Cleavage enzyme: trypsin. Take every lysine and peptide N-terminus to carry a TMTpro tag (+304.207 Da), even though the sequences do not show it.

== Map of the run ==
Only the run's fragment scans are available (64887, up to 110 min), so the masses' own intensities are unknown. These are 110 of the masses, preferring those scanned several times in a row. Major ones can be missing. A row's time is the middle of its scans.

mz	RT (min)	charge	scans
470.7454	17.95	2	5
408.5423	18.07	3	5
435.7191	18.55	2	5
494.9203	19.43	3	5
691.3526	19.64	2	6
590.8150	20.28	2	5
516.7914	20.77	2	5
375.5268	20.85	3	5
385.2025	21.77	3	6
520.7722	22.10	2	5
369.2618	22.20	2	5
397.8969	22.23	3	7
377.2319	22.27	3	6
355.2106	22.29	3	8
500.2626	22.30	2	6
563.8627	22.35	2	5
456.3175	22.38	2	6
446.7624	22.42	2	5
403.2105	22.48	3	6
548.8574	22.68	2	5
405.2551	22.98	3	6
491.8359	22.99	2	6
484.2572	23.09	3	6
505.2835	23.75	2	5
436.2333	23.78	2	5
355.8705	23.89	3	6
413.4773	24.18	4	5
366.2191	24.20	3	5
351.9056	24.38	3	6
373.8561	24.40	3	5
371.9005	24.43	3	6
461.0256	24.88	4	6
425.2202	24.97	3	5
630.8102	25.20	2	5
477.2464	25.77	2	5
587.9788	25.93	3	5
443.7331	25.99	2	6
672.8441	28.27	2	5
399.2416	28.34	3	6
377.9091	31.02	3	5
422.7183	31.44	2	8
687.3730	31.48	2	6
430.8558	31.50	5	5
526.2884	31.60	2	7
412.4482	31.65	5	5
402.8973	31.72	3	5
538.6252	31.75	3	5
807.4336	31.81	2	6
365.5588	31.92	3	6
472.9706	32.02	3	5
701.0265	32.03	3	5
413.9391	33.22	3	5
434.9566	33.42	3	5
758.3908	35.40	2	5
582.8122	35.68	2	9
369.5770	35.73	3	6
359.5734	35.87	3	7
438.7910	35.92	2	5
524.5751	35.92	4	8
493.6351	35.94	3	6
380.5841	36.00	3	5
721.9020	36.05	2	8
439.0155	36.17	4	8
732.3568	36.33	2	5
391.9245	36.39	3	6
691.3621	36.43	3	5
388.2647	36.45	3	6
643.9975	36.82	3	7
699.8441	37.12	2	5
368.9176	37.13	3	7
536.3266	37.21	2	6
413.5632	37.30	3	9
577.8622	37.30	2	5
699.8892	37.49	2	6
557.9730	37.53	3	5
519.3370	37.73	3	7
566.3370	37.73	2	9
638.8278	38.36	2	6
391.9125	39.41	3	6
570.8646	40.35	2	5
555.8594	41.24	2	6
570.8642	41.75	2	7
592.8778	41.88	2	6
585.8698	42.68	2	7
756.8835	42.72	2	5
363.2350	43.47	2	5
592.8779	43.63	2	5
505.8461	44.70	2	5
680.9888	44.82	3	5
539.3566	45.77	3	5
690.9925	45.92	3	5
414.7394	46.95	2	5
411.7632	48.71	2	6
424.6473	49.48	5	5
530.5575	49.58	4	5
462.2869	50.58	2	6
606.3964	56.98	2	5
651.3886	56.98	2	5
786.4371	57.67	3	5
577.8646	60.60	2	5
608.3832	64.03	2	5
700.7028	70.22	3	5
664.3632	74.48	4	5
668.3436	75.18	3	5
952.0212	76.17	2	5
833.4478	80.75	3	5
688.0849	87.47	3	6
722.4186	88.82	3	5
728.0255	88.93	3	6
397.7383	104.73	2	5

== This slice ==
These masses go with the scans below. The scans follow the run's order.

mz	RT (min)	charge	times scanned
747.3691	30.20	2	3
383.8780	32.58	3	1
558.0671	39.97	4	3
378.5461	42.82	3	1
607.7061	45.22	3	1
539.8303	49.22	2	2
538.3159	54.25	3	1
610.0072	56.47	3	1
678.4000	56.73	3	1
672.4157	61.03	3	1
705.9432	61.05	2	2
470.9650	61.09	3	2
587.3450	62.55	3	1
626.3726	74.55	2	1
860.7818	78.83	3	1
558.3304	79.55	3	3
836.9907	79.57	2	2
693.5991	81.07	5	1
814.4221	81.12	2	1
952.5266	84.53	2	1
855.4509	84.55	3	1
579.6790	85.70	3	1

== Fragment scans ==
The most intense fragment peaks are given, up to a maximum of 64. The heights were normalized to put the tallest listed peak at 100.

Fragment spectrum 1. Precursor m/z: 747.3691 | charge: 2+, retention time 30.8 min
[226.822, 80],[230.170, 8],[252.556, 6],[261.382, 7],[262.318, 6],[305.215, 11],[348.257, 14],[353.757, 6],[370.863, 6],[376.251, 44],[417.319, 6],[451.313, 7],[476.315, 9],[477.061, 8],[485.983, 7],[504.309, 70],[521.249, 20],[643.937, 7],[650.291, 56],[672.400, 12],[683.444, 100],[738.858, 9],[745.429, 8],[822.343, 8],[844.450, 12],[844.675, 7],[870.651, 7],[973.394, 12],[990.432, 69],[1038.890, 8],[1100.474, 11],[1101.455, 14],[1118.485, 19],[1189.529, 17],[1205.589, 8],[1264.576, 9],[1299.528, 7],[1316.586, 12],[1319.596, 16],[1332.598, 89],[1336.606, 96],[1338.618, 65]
Peptide matches:
  AQPAGN[Deamidated]ETMNR [0.99]
Peak identities: 521.249 -> y4 | 650.291 -> y5 | 822.343 -> y7 | 990.432 -> y9 | 1118.485 -> y10 | 376.251 -> b1 | 504.309 -> b2 | 672.400 -> b4 | 844.450 -> b6 | 1205.589 -> b9 | 973.394 -> y9-17 | 1100.474 -> y10-18 | 1101.455 -> y10-17 | 348.257 -> a1 | 476.315 -> a2 | 738.858 -> precursor-17^2+ | 305.215 -> whole tag

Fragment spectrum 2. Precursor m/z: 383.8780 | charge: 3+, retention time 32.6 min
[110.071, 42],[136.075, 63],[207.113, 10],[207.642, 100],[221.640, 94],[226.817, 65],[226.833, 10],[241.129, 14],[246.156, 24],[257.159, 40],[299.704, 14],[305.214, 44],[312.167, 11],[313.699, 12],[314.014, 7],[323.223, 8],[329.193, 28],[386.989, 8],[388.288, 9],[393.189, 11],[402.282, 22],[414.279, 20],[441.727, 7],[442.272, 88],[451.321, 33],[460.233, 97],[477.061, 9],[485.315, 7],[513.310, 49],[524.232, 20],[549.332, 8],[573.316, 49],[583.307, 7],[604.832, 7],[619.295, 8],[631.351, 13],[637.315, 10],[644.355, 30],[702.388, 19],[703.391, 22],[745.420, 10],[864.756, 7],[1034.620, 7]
Peptide matches:
  HALMAM[Oxidation]R [0.95]
Peak identities: 393.189 -> y3 | 524.232 -> y4 | 637.315 -> y5 | 442.272 -> b1 | 221.640 -> b1^2+ | 513.310 -> b2 | 257.159 -> b2^2+ | 313.699 -> b3^2+ | 329.193 -> y3-64 | 460.233 -> y4-64 | 573.316 -> y5-64 | 644.355 -> y6-64 | 414.279 -> a1 | 485.315 -> a2 | 110.071 -> imm. H | 305.214 -> whole tag

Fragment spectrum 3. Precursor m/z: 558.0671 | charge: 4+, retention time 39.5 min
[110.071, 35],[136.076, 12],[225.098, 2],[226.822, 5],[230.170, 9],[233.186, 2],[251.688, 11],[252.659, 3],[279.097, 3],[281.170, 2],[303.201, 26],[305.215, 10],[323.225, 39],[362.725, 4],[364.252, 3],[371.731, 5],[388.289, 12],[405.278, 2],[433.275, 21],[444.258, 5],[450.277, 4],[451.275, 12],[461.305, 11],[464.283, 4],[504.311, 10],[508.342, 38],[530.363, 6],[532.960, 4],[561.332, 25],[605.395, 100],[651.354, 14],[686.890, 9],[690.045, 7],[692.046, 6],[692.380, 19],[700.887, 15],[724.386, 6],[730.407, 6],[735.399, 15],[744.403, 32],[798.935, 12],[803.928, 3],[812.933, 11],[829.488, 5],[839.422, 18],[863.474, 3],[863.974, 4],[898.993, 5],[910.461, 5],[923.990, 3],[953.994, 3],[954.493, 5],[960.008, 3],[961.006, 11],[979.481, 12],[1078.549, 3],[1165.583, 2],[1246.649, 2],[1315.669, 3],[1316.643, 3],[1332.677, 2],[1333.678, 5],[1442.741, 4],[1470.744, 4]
Peptide matches:
  QAGEW[Dioxidation]FFKSGK [0.35]
Peak identities: 508.342 -> y2 | 863.474 -> y9^2+ | 898.993 -> y10^2+ | 433.275 -> b1 | 504.311 -> b2 | 561.332 -> b3 | 405.278 -> a1 | 305.215 -> whole tag | 863.974 -> y9^2+ iso1

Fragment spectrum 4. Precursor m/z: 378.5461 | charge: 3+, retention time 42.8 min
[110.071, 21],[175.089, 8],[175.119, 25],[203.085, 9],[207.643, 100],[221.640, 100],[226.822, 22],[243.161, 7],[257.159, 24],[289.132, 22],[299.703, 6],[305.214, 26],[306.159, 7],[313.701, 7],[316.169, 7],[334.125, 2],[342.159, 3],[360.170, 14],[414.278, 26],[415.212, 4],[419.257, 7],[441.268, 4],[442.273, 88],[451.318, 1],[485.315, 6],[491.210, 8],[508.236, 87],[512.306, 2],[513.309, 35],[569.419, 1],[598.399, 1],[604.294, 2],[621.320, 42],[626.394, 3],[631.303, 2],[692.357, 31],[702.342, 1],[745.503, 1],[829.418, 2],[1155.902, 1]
Against scan 2, this peptide measures about 16.00 Da lighter. Shared peaks include that scan's b1, b1^2+, b2, b2^2+ and b3^2+. Shifted by that mass: scan 2's y4 to 508.236, y5 to 621.320.
Peptide matches:
  HALMAMR [0.99]
Peak identities: 175.119 -> y1 | 306.159 -> y2 | 508.236 -> y4 | 621.320 -> y5 | 692.357 -> y6 | 442.273 -> b1 | 221.640 -> b1^2+ | 513.309 -> b2 | 257.159 -> b2^2+ | 626.394 -> b3 | 313.701 -> b3^2+ | 289.132 -> y2-17 | 360.170 -> y3-17 | 491.210 -> y4-17 | 604.294 -> y5-17 | 414.278 -> a1 | 485.315 -> a2 | 598.399 -> a3 | 175.089 -> internal MA-28 | 203.085 -> internal MA | 316.169 -> internal ALM | 334.125 -> internal MAM | 110.071 -> imm. H | 305.214 -> whole tag

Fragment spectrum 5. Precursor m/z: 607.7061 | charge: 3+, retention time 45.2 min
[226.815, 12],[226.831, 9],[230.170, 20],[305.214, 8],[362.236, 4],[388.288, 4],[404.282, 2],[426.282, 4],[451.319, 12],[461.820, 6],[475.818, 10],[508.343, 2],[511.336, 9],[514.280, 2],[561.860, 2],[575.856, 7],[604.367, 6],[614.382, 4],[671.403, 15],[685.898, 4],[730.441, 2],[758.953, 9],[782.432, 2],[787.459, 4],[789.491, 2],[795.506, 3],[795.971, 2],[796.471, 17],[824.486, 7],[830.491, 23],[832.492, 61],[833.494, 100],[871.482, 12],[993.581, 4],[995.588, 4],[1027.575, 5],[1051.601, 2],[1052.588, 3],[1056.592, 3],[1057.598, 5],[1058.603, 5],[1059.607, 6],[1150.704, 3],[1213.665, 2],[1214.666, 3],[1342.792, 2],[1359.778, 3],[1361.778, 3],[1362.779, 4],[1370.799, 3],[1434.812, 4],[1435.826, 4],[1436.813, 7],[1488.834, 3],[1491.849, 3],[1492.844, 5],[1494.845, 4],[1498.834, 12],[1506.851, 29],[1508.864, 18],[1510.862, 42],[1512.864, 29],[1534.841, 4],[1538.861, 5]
Peptide matches:
  GKGVAEGYK [0.99]
Peak identities: 451.319 -> y1 | 614.382 -> y2 | 671.403 -> y3 | 871.482 -> y5 | 1027.575 -> y7 | 730.441 -> y8^2+ | 362.236 -> b1 | 426.282 -> b3^2+ | 475.818 -> b4^2+ | 511.336 -> b5^2+ | 1150.704 -> b6 | 575.856 -> b6^2+ | 604.367 -> b7^2+ | 1370.799 -> b8 | 685.898 -> b8^2+ | 782.432 -> y4-18 | 1342.792 -> a8 | 305.214 -> whole tag

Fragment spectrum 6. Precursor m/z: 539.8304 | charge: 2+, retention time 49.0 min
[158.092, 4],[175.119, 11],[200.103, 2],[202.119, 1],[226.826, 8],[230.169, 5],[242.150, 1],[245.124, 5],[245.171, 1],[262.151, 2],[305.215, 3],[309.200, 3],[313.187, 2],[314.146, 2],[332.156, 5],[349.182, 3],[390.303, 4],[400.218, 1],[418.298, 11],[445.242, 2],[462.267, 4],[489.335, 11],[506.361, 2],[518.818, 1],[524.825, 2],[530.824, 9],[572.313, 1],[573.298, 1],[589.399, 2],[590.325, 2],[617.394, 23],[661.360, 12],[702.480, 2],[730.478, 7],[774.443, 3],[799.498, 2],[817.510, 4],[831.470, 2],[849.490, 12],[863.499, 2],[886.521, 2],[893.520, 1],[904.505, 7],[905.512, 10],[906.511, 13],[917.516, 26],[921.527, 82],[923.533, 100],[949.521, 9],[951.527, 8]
Peptide matches:
  LAQLSSR [0.99]
Peak identities: 175.119 -> y1 | 262.151 -> y2 | 349.182 -> y3 | 462.267 -> y4 | 590.325 -> y5 | 661.360 -> y6 | 418.298 -> b1 | 489.335 -> b2 | 617.394 -> b3 | 730.478 -> b4 | 817.510 -> b5 | 158.092 -> y1-17 | 245.124 -> y2-17 | 332.156 -> y3-17 | 445.242 -> y4-17 | 572.313 -> y5-18 | 573.298 -> y5-17 | 799.498 -> b5-18 | 390.303 -> a1 | 589.399 -> a3 | 702.480 -> a4 | 530.824 -> precursor-18^2+ | 313.187 -> internal AQL | 400.218 -> internal AQLS | 305.215 -> whole tag

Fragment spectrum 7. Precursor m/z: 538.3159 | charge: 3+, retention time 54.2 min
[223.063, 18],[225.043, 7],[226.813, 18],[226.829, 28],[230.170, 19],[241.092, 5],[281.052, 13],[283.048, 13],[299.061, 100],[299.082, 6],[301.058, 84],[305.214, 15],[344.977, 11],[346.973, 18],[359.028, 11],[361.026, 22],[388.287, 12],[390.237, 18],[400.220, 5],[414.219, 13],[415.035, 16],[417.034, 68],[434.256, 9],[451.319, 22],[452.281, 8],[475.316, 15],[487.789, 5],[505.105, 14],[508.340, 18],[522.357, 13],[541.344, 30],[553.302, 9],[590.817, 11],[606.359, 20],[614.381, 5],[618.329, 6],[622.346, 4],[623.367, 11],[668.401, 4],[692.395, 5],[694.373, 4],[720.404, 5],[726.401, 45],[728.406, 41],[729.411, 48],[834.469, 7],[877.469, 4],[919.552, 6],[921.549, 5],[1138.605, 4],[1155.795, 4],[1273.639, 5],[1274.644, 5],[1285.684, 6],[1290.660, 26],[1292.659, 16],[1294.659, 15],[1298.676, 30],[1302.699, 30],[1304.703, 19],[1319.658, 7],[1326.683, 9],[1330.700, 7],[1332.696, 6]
Peptide matches:
  GLMLDRDGK [0.90]
Peak identities: 451.319 -> y1 | 508.340 -> y2 | 623.367 -> y3 | 390.237 -> y4^2+ | 475.316 -> b2 | 606.359 -> b3 | 834.469 -> b5 | 553.302 -> b7^2+ | 877.469 -> y5-17 | 305.214 -> whole tag

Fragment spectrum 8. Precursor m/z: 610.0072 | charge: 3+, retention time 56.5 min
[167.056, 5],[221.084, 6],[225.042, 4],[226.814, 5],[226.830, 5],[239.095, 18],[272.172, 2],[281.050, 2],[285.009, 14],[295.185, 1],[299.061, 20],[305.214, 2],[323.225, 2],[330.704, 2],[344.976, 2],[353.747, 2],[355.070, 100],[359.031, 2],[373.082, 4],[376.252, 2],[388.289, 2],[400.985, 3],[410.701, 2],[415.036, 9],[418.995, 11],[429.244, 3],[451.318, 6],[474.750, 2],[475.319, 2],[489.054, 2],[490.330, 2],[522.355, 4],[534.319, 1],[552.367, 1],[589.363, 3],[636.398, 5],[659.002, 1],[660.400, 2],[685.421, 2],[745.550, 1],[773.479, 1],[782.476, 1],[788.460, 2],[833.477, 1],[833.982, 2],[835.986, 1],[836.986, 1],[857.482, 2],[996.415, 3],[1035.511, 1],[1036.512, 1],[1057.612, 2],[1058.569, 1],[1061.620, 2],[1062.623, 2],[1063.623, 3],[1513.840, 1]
Peptide matches:
  GQVADWVN[Deamidated]TTK [0.35]
Peak identities: 451.318 -> y1 | 552.367 -> y2 | 589.363 -> b3 | 660.400 -> b4 | 636.398 -> y3-17 | 305.214 -> whole tag

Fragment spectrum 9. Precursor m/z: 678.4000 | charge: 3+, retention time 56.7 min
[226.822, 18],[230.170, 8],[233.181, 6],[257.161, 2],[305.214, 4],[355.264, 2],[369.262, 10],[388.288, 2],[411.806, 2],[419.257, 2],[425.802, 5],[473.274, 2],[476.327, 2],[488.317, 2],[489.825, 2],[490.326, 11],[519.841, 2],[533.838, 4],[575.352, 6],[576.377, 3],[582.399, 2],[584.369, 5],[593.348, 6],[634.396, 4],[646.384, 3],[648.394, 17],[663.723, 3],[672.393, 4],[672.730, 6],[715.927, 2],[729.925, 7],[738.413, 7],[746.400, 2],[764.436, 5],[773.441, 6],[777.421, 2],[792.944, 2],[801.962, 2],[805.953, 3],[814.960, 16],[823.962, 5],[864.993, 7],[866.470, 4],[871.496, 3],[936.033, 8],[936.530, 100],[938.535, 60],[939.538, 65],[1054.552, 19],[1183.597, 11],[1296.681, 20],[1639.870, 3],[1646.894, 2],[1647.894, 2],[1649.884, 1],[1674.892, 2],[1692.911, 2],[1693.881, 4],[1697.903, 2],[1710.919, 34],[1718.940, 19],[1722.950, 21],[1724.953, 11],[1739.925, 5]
Peptide matches:
  KLESTQYSTLVR [0.99]
Peak identities: 488.317 -> y4 | 575.352 -> y5 | 738.413 -> y6 | 866.470 -> y7 | 1054.552 -> y9 | 1183.597 -> y10 | 1296.681 -> y11 | 369.262 -> b1^2+ | 425.802 -> b2^2+ | 490.326 -> b3^2+ | 533.838 -> b4^2+ | 584.369 -> b5^2+ | 648.394 -> b6^2+ | 729.925 -> b7^2+ | 773.441 -> b8^2+ | 823.962 -> b9^2+ | 257.161 -> y2-17 | 764.436 -> b8-18^2+ | 814.960 -> b9-18^2+ | 871.496 -> b10-18^2+ | 672.393 -> precursor-18^3+ | 672.730 -> precursor-17^3+ | 305.214 -> whole tag

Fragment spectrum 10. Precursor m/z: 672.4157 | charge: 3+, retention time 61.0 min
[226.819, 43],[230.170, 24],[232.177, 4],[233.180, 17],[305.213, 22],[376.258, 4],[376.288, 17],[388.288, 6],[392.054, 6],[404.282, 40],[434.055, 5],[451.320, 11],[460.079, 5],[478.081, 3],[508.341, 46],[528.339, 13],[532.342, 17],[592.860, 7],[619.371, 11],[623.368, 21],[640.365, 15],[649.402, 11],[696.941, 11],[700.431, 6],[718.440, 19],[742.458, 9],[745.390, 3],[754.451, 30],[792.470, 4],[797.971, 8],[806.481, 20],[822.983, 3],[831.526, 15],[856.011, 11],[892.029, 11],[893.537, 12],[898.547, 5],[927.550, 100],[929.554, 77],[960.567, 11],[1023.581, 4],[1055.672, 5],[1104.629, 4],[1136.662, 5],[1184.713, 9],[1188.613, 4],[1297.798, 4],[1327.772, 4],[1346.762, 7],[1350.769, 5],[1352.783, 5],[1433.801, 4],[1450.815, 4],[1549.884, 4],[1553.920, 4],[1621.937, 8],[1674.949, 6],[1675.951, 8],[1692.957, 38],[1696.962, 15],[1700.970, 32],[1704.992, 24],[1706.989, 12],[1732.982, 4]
Peptide matches:
  VQSVLEKDGK [0.99]
Peak identities: 451.320 -> y1 | 508.341 -> y2 | 623.368 -> y3 | 1055.672 -> y4 | 528.339 -> y4^2+ | 1184.713 -> y5 | 592.860 -> y5^2+ | 1297.798 -> y6 | 649.402 -> y6^2+ | 742.458 -> y8^2+ | 806.481 -> y9^2+ | 404.282 -> b1 | 532.342 -> b2 | 619.371 -> b3 | 718.440 -> b4 | 831.526 -> b5 | 960.567 -> b6 | 696.941 -> b7^2+ | 754.451 -> b8^2+ | 797.971 -> y9-17^2+ | 700.431 -> b4-18 | 376.288 -> a1 | 305.213 -> whole tag

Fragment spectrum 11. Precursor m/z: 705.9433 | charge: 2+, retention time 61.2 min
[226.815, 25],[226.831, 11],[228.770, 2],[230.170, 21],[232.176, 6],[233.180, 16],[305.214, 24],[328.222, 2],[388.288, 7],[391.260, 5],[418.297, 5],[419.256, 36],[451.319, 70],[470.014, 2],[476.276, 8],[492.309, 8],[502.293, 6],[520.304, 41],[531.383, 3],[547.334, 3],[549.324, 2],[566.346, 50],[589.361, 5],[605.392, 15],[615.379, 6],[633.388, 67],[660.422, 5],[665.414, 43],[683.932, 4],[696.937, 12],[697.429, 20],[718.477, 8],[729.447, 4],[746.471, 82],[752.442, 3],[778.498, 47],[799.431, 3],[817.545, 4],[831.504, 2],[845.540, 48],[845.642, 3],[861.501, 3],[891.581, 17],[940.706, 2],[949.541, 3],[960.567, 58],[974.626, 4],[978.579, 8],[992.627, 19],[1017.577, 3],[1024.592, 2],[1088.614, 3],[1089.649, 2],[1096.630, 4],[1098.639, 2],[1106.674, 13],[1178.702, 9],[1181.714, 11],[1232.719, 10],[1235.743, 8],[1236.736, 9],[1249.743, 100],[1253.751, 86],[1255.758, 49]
Peptide matches:
  NTLLVDK [0.99]
Peak identities: 451.319 -> y1 | 566.346 -> y2 | 665.414 -> y3 | 778.498 -> y4 | 891.581 -> y5 | 992.627 -> y6 | 419.256 -> b1 | 520.304 -> b2 | 633.388 -> b3 | 746.471 -> b4 | 845.540 -> b5 | 960.567 -> b6 | 549.324 -> y2-17 | 974.626 -> y6-18 | 502.293 -> b2-18 | 615.379 -> b3-18 | 729.447 -> b4-17 | 391.260 -> a1 | 492.309 -> a2 | 605.392 -> a3 | 718.477 -> a4 | 817.545 -> a5 | 696.937 -> precursor-18^2+ | 697.429 -> precursor-17^2+ | 328.222 -> internal TLL | 305.214 -> whole tag

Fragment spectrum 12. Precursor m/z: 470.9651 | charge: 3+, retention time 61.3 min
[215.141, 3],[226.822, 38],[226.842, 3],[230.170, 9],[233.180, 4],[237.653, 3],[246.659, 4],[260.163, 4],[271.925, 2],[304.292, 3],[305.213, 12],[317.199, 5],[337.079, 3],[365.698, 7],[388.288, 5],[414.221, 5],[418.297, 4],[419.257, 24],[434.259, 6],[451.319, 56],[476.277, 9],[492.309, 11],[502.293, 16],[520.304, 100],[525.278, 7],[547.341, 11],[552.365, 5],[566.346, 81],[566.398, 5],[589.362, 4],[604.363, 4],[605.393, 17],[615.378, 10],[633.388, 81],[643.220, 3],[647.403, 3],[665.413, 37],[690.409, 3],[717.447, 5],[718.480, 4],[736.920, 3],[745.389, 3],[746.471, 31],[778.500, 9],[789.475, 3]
Same neutral mass as scan 11, in a different charge state and at about the same time. Shared peaks include scan 11's b1, b2, b3, b4, y1, y2, y3 and y4.
Peptide matches:
  NTLLVDK [0.99]
Peak identities: 451.319 -> y1 | 566.346 -> y2 | 665.413 -> y3 | 778.500 -> y4 | 419.257 -> b1 | 520.304 -> b2 | 633.388 -> b3 | 746.471 -> b4 | 647.403 -> y3-18 | 502.293 -> b2-18 | 615.378 -> b3-18 | 492.309 -> a2 | 605.393 -> a3 | 718.480 -> a4 | 305.213 -> whole tag

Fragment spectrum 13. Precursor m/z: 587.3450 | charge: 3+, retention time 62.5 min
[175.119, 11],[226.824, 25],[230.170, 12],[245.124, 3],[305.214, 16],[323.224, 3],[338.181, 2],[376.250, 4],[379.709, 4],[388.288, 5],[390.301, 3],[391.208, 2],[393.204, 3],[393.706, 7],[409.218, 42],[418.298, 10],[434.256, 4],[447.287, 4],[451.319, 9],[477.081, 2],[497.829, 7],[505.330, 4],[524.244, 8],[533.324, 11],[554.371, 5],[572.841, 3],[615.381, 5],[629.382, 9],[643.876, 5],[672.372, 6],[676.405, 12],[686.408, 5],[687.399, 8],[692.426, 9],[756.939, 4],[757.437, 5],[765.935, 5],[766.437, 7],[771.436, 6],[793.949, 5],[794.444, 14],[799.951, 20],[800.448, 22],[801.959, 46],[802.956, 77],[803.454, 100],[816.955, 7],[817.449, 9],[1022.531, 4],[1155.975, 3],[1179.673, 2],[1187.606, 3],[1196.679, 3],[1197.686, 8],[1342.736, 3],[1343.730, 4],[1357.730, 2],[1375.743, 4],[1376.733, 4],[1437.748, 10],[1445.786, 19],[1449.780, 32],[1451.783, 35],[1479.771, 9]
Peptide matches:
  LSGKIEDFSR [0.90]
Peak identities: 175.119 -> y1 | 409.218 -> y3 | 524.244 -> y4 | 1342.736 -> y9 | 418.298 -> b1 | 505.330 -> b2 | 497.829 -> b4^2+ | 554.371 -> b5^2+ | 676.405 -> b7^2+ | 245.124 -> y2-17 | 391.208 -> y3-18 | 390.301 -> a1 | 305.214 -> whole tag | 1343.730 -> y9 iso1

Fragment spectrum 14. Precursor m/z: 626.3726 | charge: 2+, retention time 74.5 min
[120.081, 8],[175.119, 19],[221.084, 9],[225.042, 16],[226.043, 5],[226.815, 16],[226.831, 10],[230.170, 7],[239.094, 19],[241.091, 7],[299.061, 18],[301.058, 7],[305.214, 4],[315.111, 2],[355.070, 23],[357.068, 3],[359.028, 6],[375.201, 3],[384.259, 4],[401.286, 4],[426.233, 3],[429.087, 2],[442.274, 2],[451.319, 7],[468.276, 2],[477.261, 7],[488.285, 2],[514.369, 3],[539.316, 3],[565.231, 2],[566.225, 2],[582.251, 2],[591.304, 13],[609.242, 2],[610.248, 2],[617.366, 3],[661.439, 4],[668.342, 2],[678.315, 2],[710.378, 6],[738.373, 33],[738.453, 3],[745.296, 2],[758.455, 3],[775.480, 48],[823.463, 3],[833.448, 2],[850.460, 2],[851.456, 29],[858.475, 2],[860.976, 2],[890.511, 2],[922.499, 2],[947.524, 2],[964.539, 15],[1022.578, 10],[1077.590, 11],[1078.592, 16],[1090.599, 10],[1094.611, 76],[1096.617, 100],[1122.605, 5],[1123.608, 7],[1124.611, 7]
Peptide matches:
  GDNFLLIR [0.99]
Peak identities: 175.119 -> y1 | 401.286 -> y3 | 514.369 -> y4 | 661.439 -> y5 | 775.480 -> y6 | 890.511 -> y7 | 477.261 -> b2 | 591.304 -> b3 | 738.373 -> b4 | 851.456 -> b5 | 964.539 -> b6 | 384.259 -> y3-17 | 758.455 -> y6-17 | 833.448 -> b5-18 | 710.378 -> a4 | 823.463 -> a5 | 617.366 -> precursor-18^2+ | 375.201 -> internal NFL | 488.285 -> internal NFLL | 120.081 -> imm. F | 305.214 -> whole tag

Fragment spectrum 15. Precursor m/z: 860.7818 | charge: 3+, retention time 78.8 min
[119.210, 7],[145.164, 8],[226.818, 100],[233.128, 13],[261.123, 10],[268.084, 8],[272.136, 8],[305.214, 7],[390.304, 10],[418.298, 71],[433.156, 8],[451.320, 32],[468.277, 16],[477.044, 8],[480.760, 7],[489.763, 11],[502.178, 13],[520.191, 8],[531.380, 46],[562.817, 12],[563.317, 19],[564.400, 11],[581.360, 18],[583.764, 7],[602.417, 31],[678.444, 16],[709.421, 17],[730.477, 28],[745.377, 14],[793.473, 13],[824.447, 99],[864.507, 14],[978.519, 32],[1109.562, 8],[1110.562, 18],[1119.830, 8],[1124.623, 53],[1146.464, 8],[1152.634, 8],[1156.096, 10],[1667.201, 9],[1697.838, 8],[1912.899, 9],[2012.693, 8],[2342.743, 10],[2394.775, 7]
Peptide matches:
  YLQDPGMM[Oxidation]SIPYADNLK [0.95]
Peak identities: 451.320 -> y1 | 564.400 -> y2 | 678.444 -> y3 | 793.473 -> y4 | 864.507 -> y5 | 1124.623 -> y7 | 562.817 -> y7^2+ | 468.277 -> b1 | 581.360 -> b2 | 709.421 -> b3 | 824.447 -> b4 | 978.519 -> b6 | 1109.562 -> b7 | 433.156 -> internal PGMM[Oxidation] | 520.191 -> internal PGMM[Oxidation]S | 305.214 -> whole tag

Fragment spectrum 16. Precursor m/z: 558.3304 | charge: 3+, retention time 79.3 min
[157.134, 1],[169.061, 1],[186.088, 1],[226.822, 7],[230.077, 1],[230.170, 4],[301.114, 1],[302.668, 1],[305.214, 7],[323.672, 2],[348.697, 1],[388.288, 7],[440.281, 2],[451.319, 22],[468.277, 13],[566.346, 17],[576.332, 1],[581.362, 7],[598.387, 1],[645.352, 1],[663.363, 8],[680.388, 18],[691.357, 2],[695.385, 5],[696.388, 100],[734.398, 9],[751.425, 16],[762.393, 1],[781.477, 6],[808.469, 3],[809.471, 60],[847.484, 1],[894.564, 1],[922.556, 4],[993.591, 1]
Peptide matches:
  YLDLIANDK [0.99]
Peak identities: 451.319 -> y1 | 566.346 -> y2 | 680.388 -> y3 | 751.425 -> y4 | 468.277 -> b1 | 581.362 -> b2 | 696.388 -> b3 | 809.471 -> b4 | 922.556 -> b5 | 993.591 -> b6 | 663.363 -> y3-17 | 734.398 -> y4-17 | 847.484 -> y5-17 | 440.281 -> a1 | 781.477 -> a4 | 894.564 -> a5 | 186.088 -> internal AN | 230.077 -> internal ND | 301.114 -> internal AND | 305.214 -> whole tag

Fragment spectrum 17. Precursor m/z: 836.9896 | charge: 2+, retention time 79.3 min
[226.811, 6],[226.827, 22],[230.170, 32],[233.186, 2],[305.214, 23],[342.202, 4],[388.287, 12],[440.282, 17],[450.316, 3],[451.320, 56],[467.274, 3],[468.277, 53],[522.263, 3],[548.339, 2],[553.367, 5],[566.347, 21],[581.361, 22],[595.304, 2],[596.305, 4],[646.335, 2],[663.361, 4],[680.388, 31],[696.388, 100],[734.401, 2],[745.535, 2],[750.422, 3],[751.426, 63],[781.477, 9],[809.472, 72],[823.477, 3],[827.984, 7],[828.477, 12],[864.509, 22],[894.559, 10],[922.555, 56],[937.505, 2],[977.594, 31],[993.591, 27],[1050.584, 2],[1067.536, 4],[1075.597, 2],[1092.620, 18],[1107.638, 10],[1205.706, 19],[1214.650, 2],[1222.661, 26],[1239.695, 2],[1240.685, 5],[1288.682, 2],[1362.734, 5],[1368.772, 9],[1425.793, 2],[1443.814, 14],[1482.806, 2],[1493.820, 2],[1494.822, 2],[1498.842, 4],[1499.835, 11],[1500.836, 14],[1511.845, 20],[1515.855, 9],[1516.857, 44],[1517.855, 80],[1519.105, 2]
The same neutral mass as scan 16, in a different charge state and at about the same time. Recurring here: scan 16's b3, b4, b5, b6, y1, y2, y3 and y4.
Peptide matches:
  YLDLIANDK [0.99]
Peak identities: 451.320 -> y1 | 566.347 -> y2 | 680.388 -> y3 | 751.426 -> y4 | 864.509 -> y5 | 977.594 -> y6 | 1092.620 -> y7 | 1205.706 -> y8 | 468.277 -> b1 | 581.361 -> b2 | 696.388 -> b3 | 809.472 -> b4 | 922.555 -> b5 | 993.591 -> b6 | 1107.638 -> b7 | 1222.661 -> b8 | 548.339 -> y2-18 | 663.361 -> y3-17 | 734.401 -> y4-17 | 1075.597 -> y7-17 | 440.282 -> a1 | 553.367 -> a2 | 781.477 -> a4 | 894.559 -> a5 | 827.984 -> precursor-18^2+ | 828.477 -> precursor-17^2+ | 342.202 -> internal LDL | 305.214 -> whole tag

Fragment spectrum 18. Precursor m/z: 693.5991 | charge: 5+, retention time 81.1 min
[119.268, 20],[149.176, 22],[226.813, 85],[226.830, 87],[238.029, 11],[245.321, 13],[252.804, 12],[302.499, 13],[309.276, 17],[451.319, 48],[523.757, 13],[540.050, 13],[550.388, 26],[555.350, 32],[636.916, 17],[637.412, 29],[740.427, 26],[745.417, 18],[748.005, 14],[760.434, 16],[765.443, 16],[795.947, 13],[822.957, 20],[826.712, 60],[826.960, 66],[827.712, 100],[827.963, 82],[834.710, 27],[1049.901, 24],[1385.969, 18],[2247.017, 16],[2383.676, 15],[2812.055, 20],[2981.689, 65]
Peptide matches: not identified

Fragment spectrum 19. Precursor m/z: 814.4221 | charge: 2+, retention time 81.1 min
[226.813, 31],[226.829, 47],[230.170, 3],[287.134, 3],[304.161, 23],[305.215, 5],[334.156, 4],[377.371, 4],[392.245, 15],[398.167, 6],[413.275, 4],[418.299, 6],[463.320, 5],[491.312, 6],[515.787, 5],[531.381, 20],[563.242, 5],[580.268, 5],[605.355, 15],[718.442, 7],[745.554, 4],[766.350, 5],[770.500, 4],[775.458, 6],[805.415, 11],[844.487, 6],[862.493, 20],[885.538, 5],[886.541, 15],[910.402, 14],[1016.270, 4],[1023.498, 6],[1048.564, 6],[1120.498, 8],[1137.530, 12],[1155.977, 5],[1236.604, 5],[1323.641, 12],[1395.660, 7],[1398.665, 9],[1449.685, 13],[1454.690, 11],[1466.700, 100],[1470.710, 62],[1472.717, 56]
Peptide matches:
  SVNLGSWFEER [0.99]
Peak identities: 304.161 -> y2 | 580.268 -> y4 | 766.350 -> y5 | 910.402 -> y7 | 1023.498 -> y8 | 1137.530 -> y9 | 1236.604 -> y10 | 392.245 -> b1 | 491.312 -> b2 | 605.355 -> b3 | 718.442 -> b4 | 775.458 -> b5 | 862.493 -> b6 | 1048.564 -> b7 | 287.134 -> y2-17 | 563.242 -> y4-17 | 1120.498 -> y9-17 | 844.487 -> b6-18 | 463.320 -> a2 | 805.415 -> precursor-18^2+ | 305.215 -> whole tag

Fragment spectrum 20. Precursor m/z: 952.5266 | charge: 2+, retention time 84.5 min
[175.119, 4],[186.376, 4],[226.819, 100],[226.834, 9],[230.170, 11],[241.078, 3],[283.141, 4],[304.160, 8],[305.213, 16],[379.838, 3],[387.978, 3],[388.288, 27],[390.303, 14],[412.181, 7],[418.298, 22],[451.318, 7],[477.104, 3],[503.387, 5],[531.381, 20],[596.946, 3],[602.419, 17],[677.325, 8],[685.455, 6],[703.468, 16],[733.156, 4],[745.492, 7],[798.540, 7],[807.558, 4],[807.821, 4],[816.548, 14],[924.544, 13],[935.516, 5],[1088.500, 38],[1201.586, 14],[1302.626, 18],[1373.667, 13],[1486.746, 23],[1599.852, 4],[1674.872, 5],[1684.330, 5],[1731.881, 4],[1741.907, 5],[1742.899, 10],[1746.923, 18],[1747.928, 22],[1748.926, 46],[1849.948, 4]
Peptide matches:
  LLATLPANEMLEER [0.99]
Peak identities: 175.119 -> y1 | 304.160 -> y2 | 677.325 -> y5 | 1088.500 -> y9 | 1201.586 -> y10 | 1302.626 -> y11 | 1373.667 -> y12 | 1486.746 -> y13 | 418.298 -> b1 | 531.381 -> b2 | 602.419 -> b3 | 703.468 -> b4 | 816.548 -> b5 | 685.455 -> b4-18 | 798.540 -> b5-18 | 390.303 -> a1 | 503.387 -> a2 | 283.141 -> internal PAN | 412.181 -> internal PANE | 305.213 -> whole tag

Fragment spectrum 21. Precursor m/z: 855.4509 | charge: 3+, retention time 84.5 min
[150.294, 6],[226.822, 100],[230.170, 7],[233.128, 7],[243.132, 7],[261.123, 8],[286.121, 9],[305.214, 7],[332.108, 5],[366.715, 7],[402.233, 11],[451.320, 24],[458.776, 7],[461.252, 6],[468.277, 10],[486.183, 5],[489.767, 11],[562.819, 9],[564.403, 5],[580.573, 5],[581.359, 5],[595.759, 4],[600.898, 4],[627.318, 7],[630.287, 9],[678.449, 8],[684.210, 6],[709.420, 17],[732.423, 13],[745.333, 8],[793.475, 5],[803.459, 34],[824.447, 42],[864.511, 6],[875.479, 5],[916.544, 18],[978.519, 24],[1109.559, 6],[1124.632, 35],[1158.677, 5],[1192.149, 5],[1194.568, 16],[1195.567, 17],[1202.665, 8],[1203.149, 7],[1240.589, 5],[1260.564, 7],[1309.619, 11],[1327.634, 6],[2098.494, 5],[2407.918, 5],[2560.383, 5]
Against scan 15, this peptide measures about 15.99 Da lighter. Shared peaks include scan 15's b7, y1, y2, y3, y4, y5, y7 and y7^2+.
Peptide matches:
  YLQDPGMMSIPYADNLK [0.99]
Peak identities: 451.320 -> y1 | 564.403 -> y2 | 678.449 -> y3 | 793.475 -> y4 | 864.511 -> y5 | 1124.632 -> y7 | 562.819 -> y7^2+ | 468.277 -> b1 | 581.359 -> b2 | 709.420 -> b3 | 824.447 -> b4 | 978.519 -> b6 | 1109.559 -> b7 | 1240.589 -> b8 | 1327.634 -> b9 | 1309.619 -> b9-18 | 286.121 -> internal PGM | 305.214 -> whole tag

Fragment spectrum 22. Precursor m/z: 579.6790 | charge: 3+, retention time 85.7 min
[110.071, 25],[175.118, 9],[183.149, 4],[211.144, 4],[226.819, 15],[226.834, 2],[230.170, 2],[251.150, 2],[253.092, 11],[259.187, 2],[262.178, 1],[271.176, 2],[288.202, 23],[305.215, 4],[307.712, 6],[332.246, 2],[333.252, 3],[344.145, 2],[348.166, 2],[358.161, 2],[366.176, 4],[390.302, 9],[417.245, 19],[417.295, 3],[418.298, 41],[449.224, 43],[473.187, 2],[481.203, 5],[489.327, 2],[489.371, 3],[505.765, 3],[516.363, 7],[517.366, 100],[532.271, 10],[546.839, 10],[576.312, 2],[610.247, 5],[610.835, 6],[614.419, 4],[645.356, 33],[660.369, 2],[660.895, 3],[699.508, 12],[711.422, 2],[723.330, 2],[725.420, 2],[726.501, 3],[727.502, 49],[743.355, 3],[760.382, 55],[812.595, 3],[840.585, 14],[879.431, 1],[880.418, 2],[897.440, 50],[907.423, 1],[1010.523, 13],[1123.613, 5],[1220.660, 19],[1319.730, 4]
Peptide matches:
  IVPLIHDIDELR [0.99]
Peak identities: 175.118 -> y1 | 288.202 -> y2 | 417.245 -> y3 | 532.271 -> y4 | 645.356 -> y5 | 760.382 -> y6 | 897.440 -> y7 | 449.224 -> y7^2+ | 1010.523 -> y8 | 505.765 -> y8^2+ | 1123.613 -> y9 | 1220.660 -> y10 | 610.835 -> y10^2+ | 1319.730 -> y11 | 660.369 -> y11^2+ | 418.298 -> b1 | 517.366 -> b2 | 614.419 -> b3 | 727.502 -> b4 | 840.585 -> b5 | 489.327 -> b6^2+ | 546.839 -> b7^2+ | 660.895 -> b9^2+ | 725.420 -> b10^2+ | 271.176 -> y2-17 | 743.355 -> y6-17 | 879.431 -> y7-18 | 880.418 -> y7-17 | 390.302 -> a1 | 489.371 -> a2 | 699.508 -> a4 | 812.595 -> a5 | 183.149 -> internal PL-28 | 211.144 -> internal PL | 251.150 -> internal IH | 253.092 -> internal HD | 344.145 -> internal DID | 358.161 -> internal IDE | 366.176 -> internal IHD | 473.187 -> internal DIDE | 481.203 -> internal HDID | 576.312 -> internal PLIHD | 110.071 -> imm. H | 305.215 -> whole tag

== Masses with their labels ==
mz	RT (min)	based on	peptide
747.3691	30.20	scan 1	AQPAGN[Deamidated]ETMNR
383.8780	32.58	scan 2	HALMAM[Oxidation]R
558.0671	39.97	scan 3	QAGEW[Dioxidation]FFKSGK (only a guess)
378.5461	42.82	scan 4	HALMAMR
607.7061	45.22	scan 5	GKGVAEGYK
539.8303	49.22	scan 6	LAQLSSR
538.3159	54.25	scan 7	GLMLDRDGK
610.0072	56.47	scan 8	GQVADWVN[Deamidated]TTK (only a guess)
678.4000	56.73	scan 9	KLESTQYSTLVR
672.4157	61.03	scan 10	VQSVLEKDGK
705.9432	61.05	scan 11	NTLLVDK
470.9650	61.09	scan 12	NTLLVDK
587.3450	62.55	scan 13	LSGKIEDFSR
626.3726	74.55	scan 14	GDNFLLIR
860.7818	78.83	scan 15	YLQDPGMM[Oxidation]SIPYADNLK
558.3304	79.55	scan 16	YLDLIANDK
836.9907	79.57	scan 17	YLDLIANDK
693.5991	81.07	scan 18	not assigned
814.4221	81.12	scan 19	SVNLGSWFEER
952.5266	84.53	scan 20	LLATLPANEMLEER
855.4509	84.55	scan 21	YLQDPGMMSIPYADNLK
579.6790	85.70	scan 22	IVPLIHDIDELR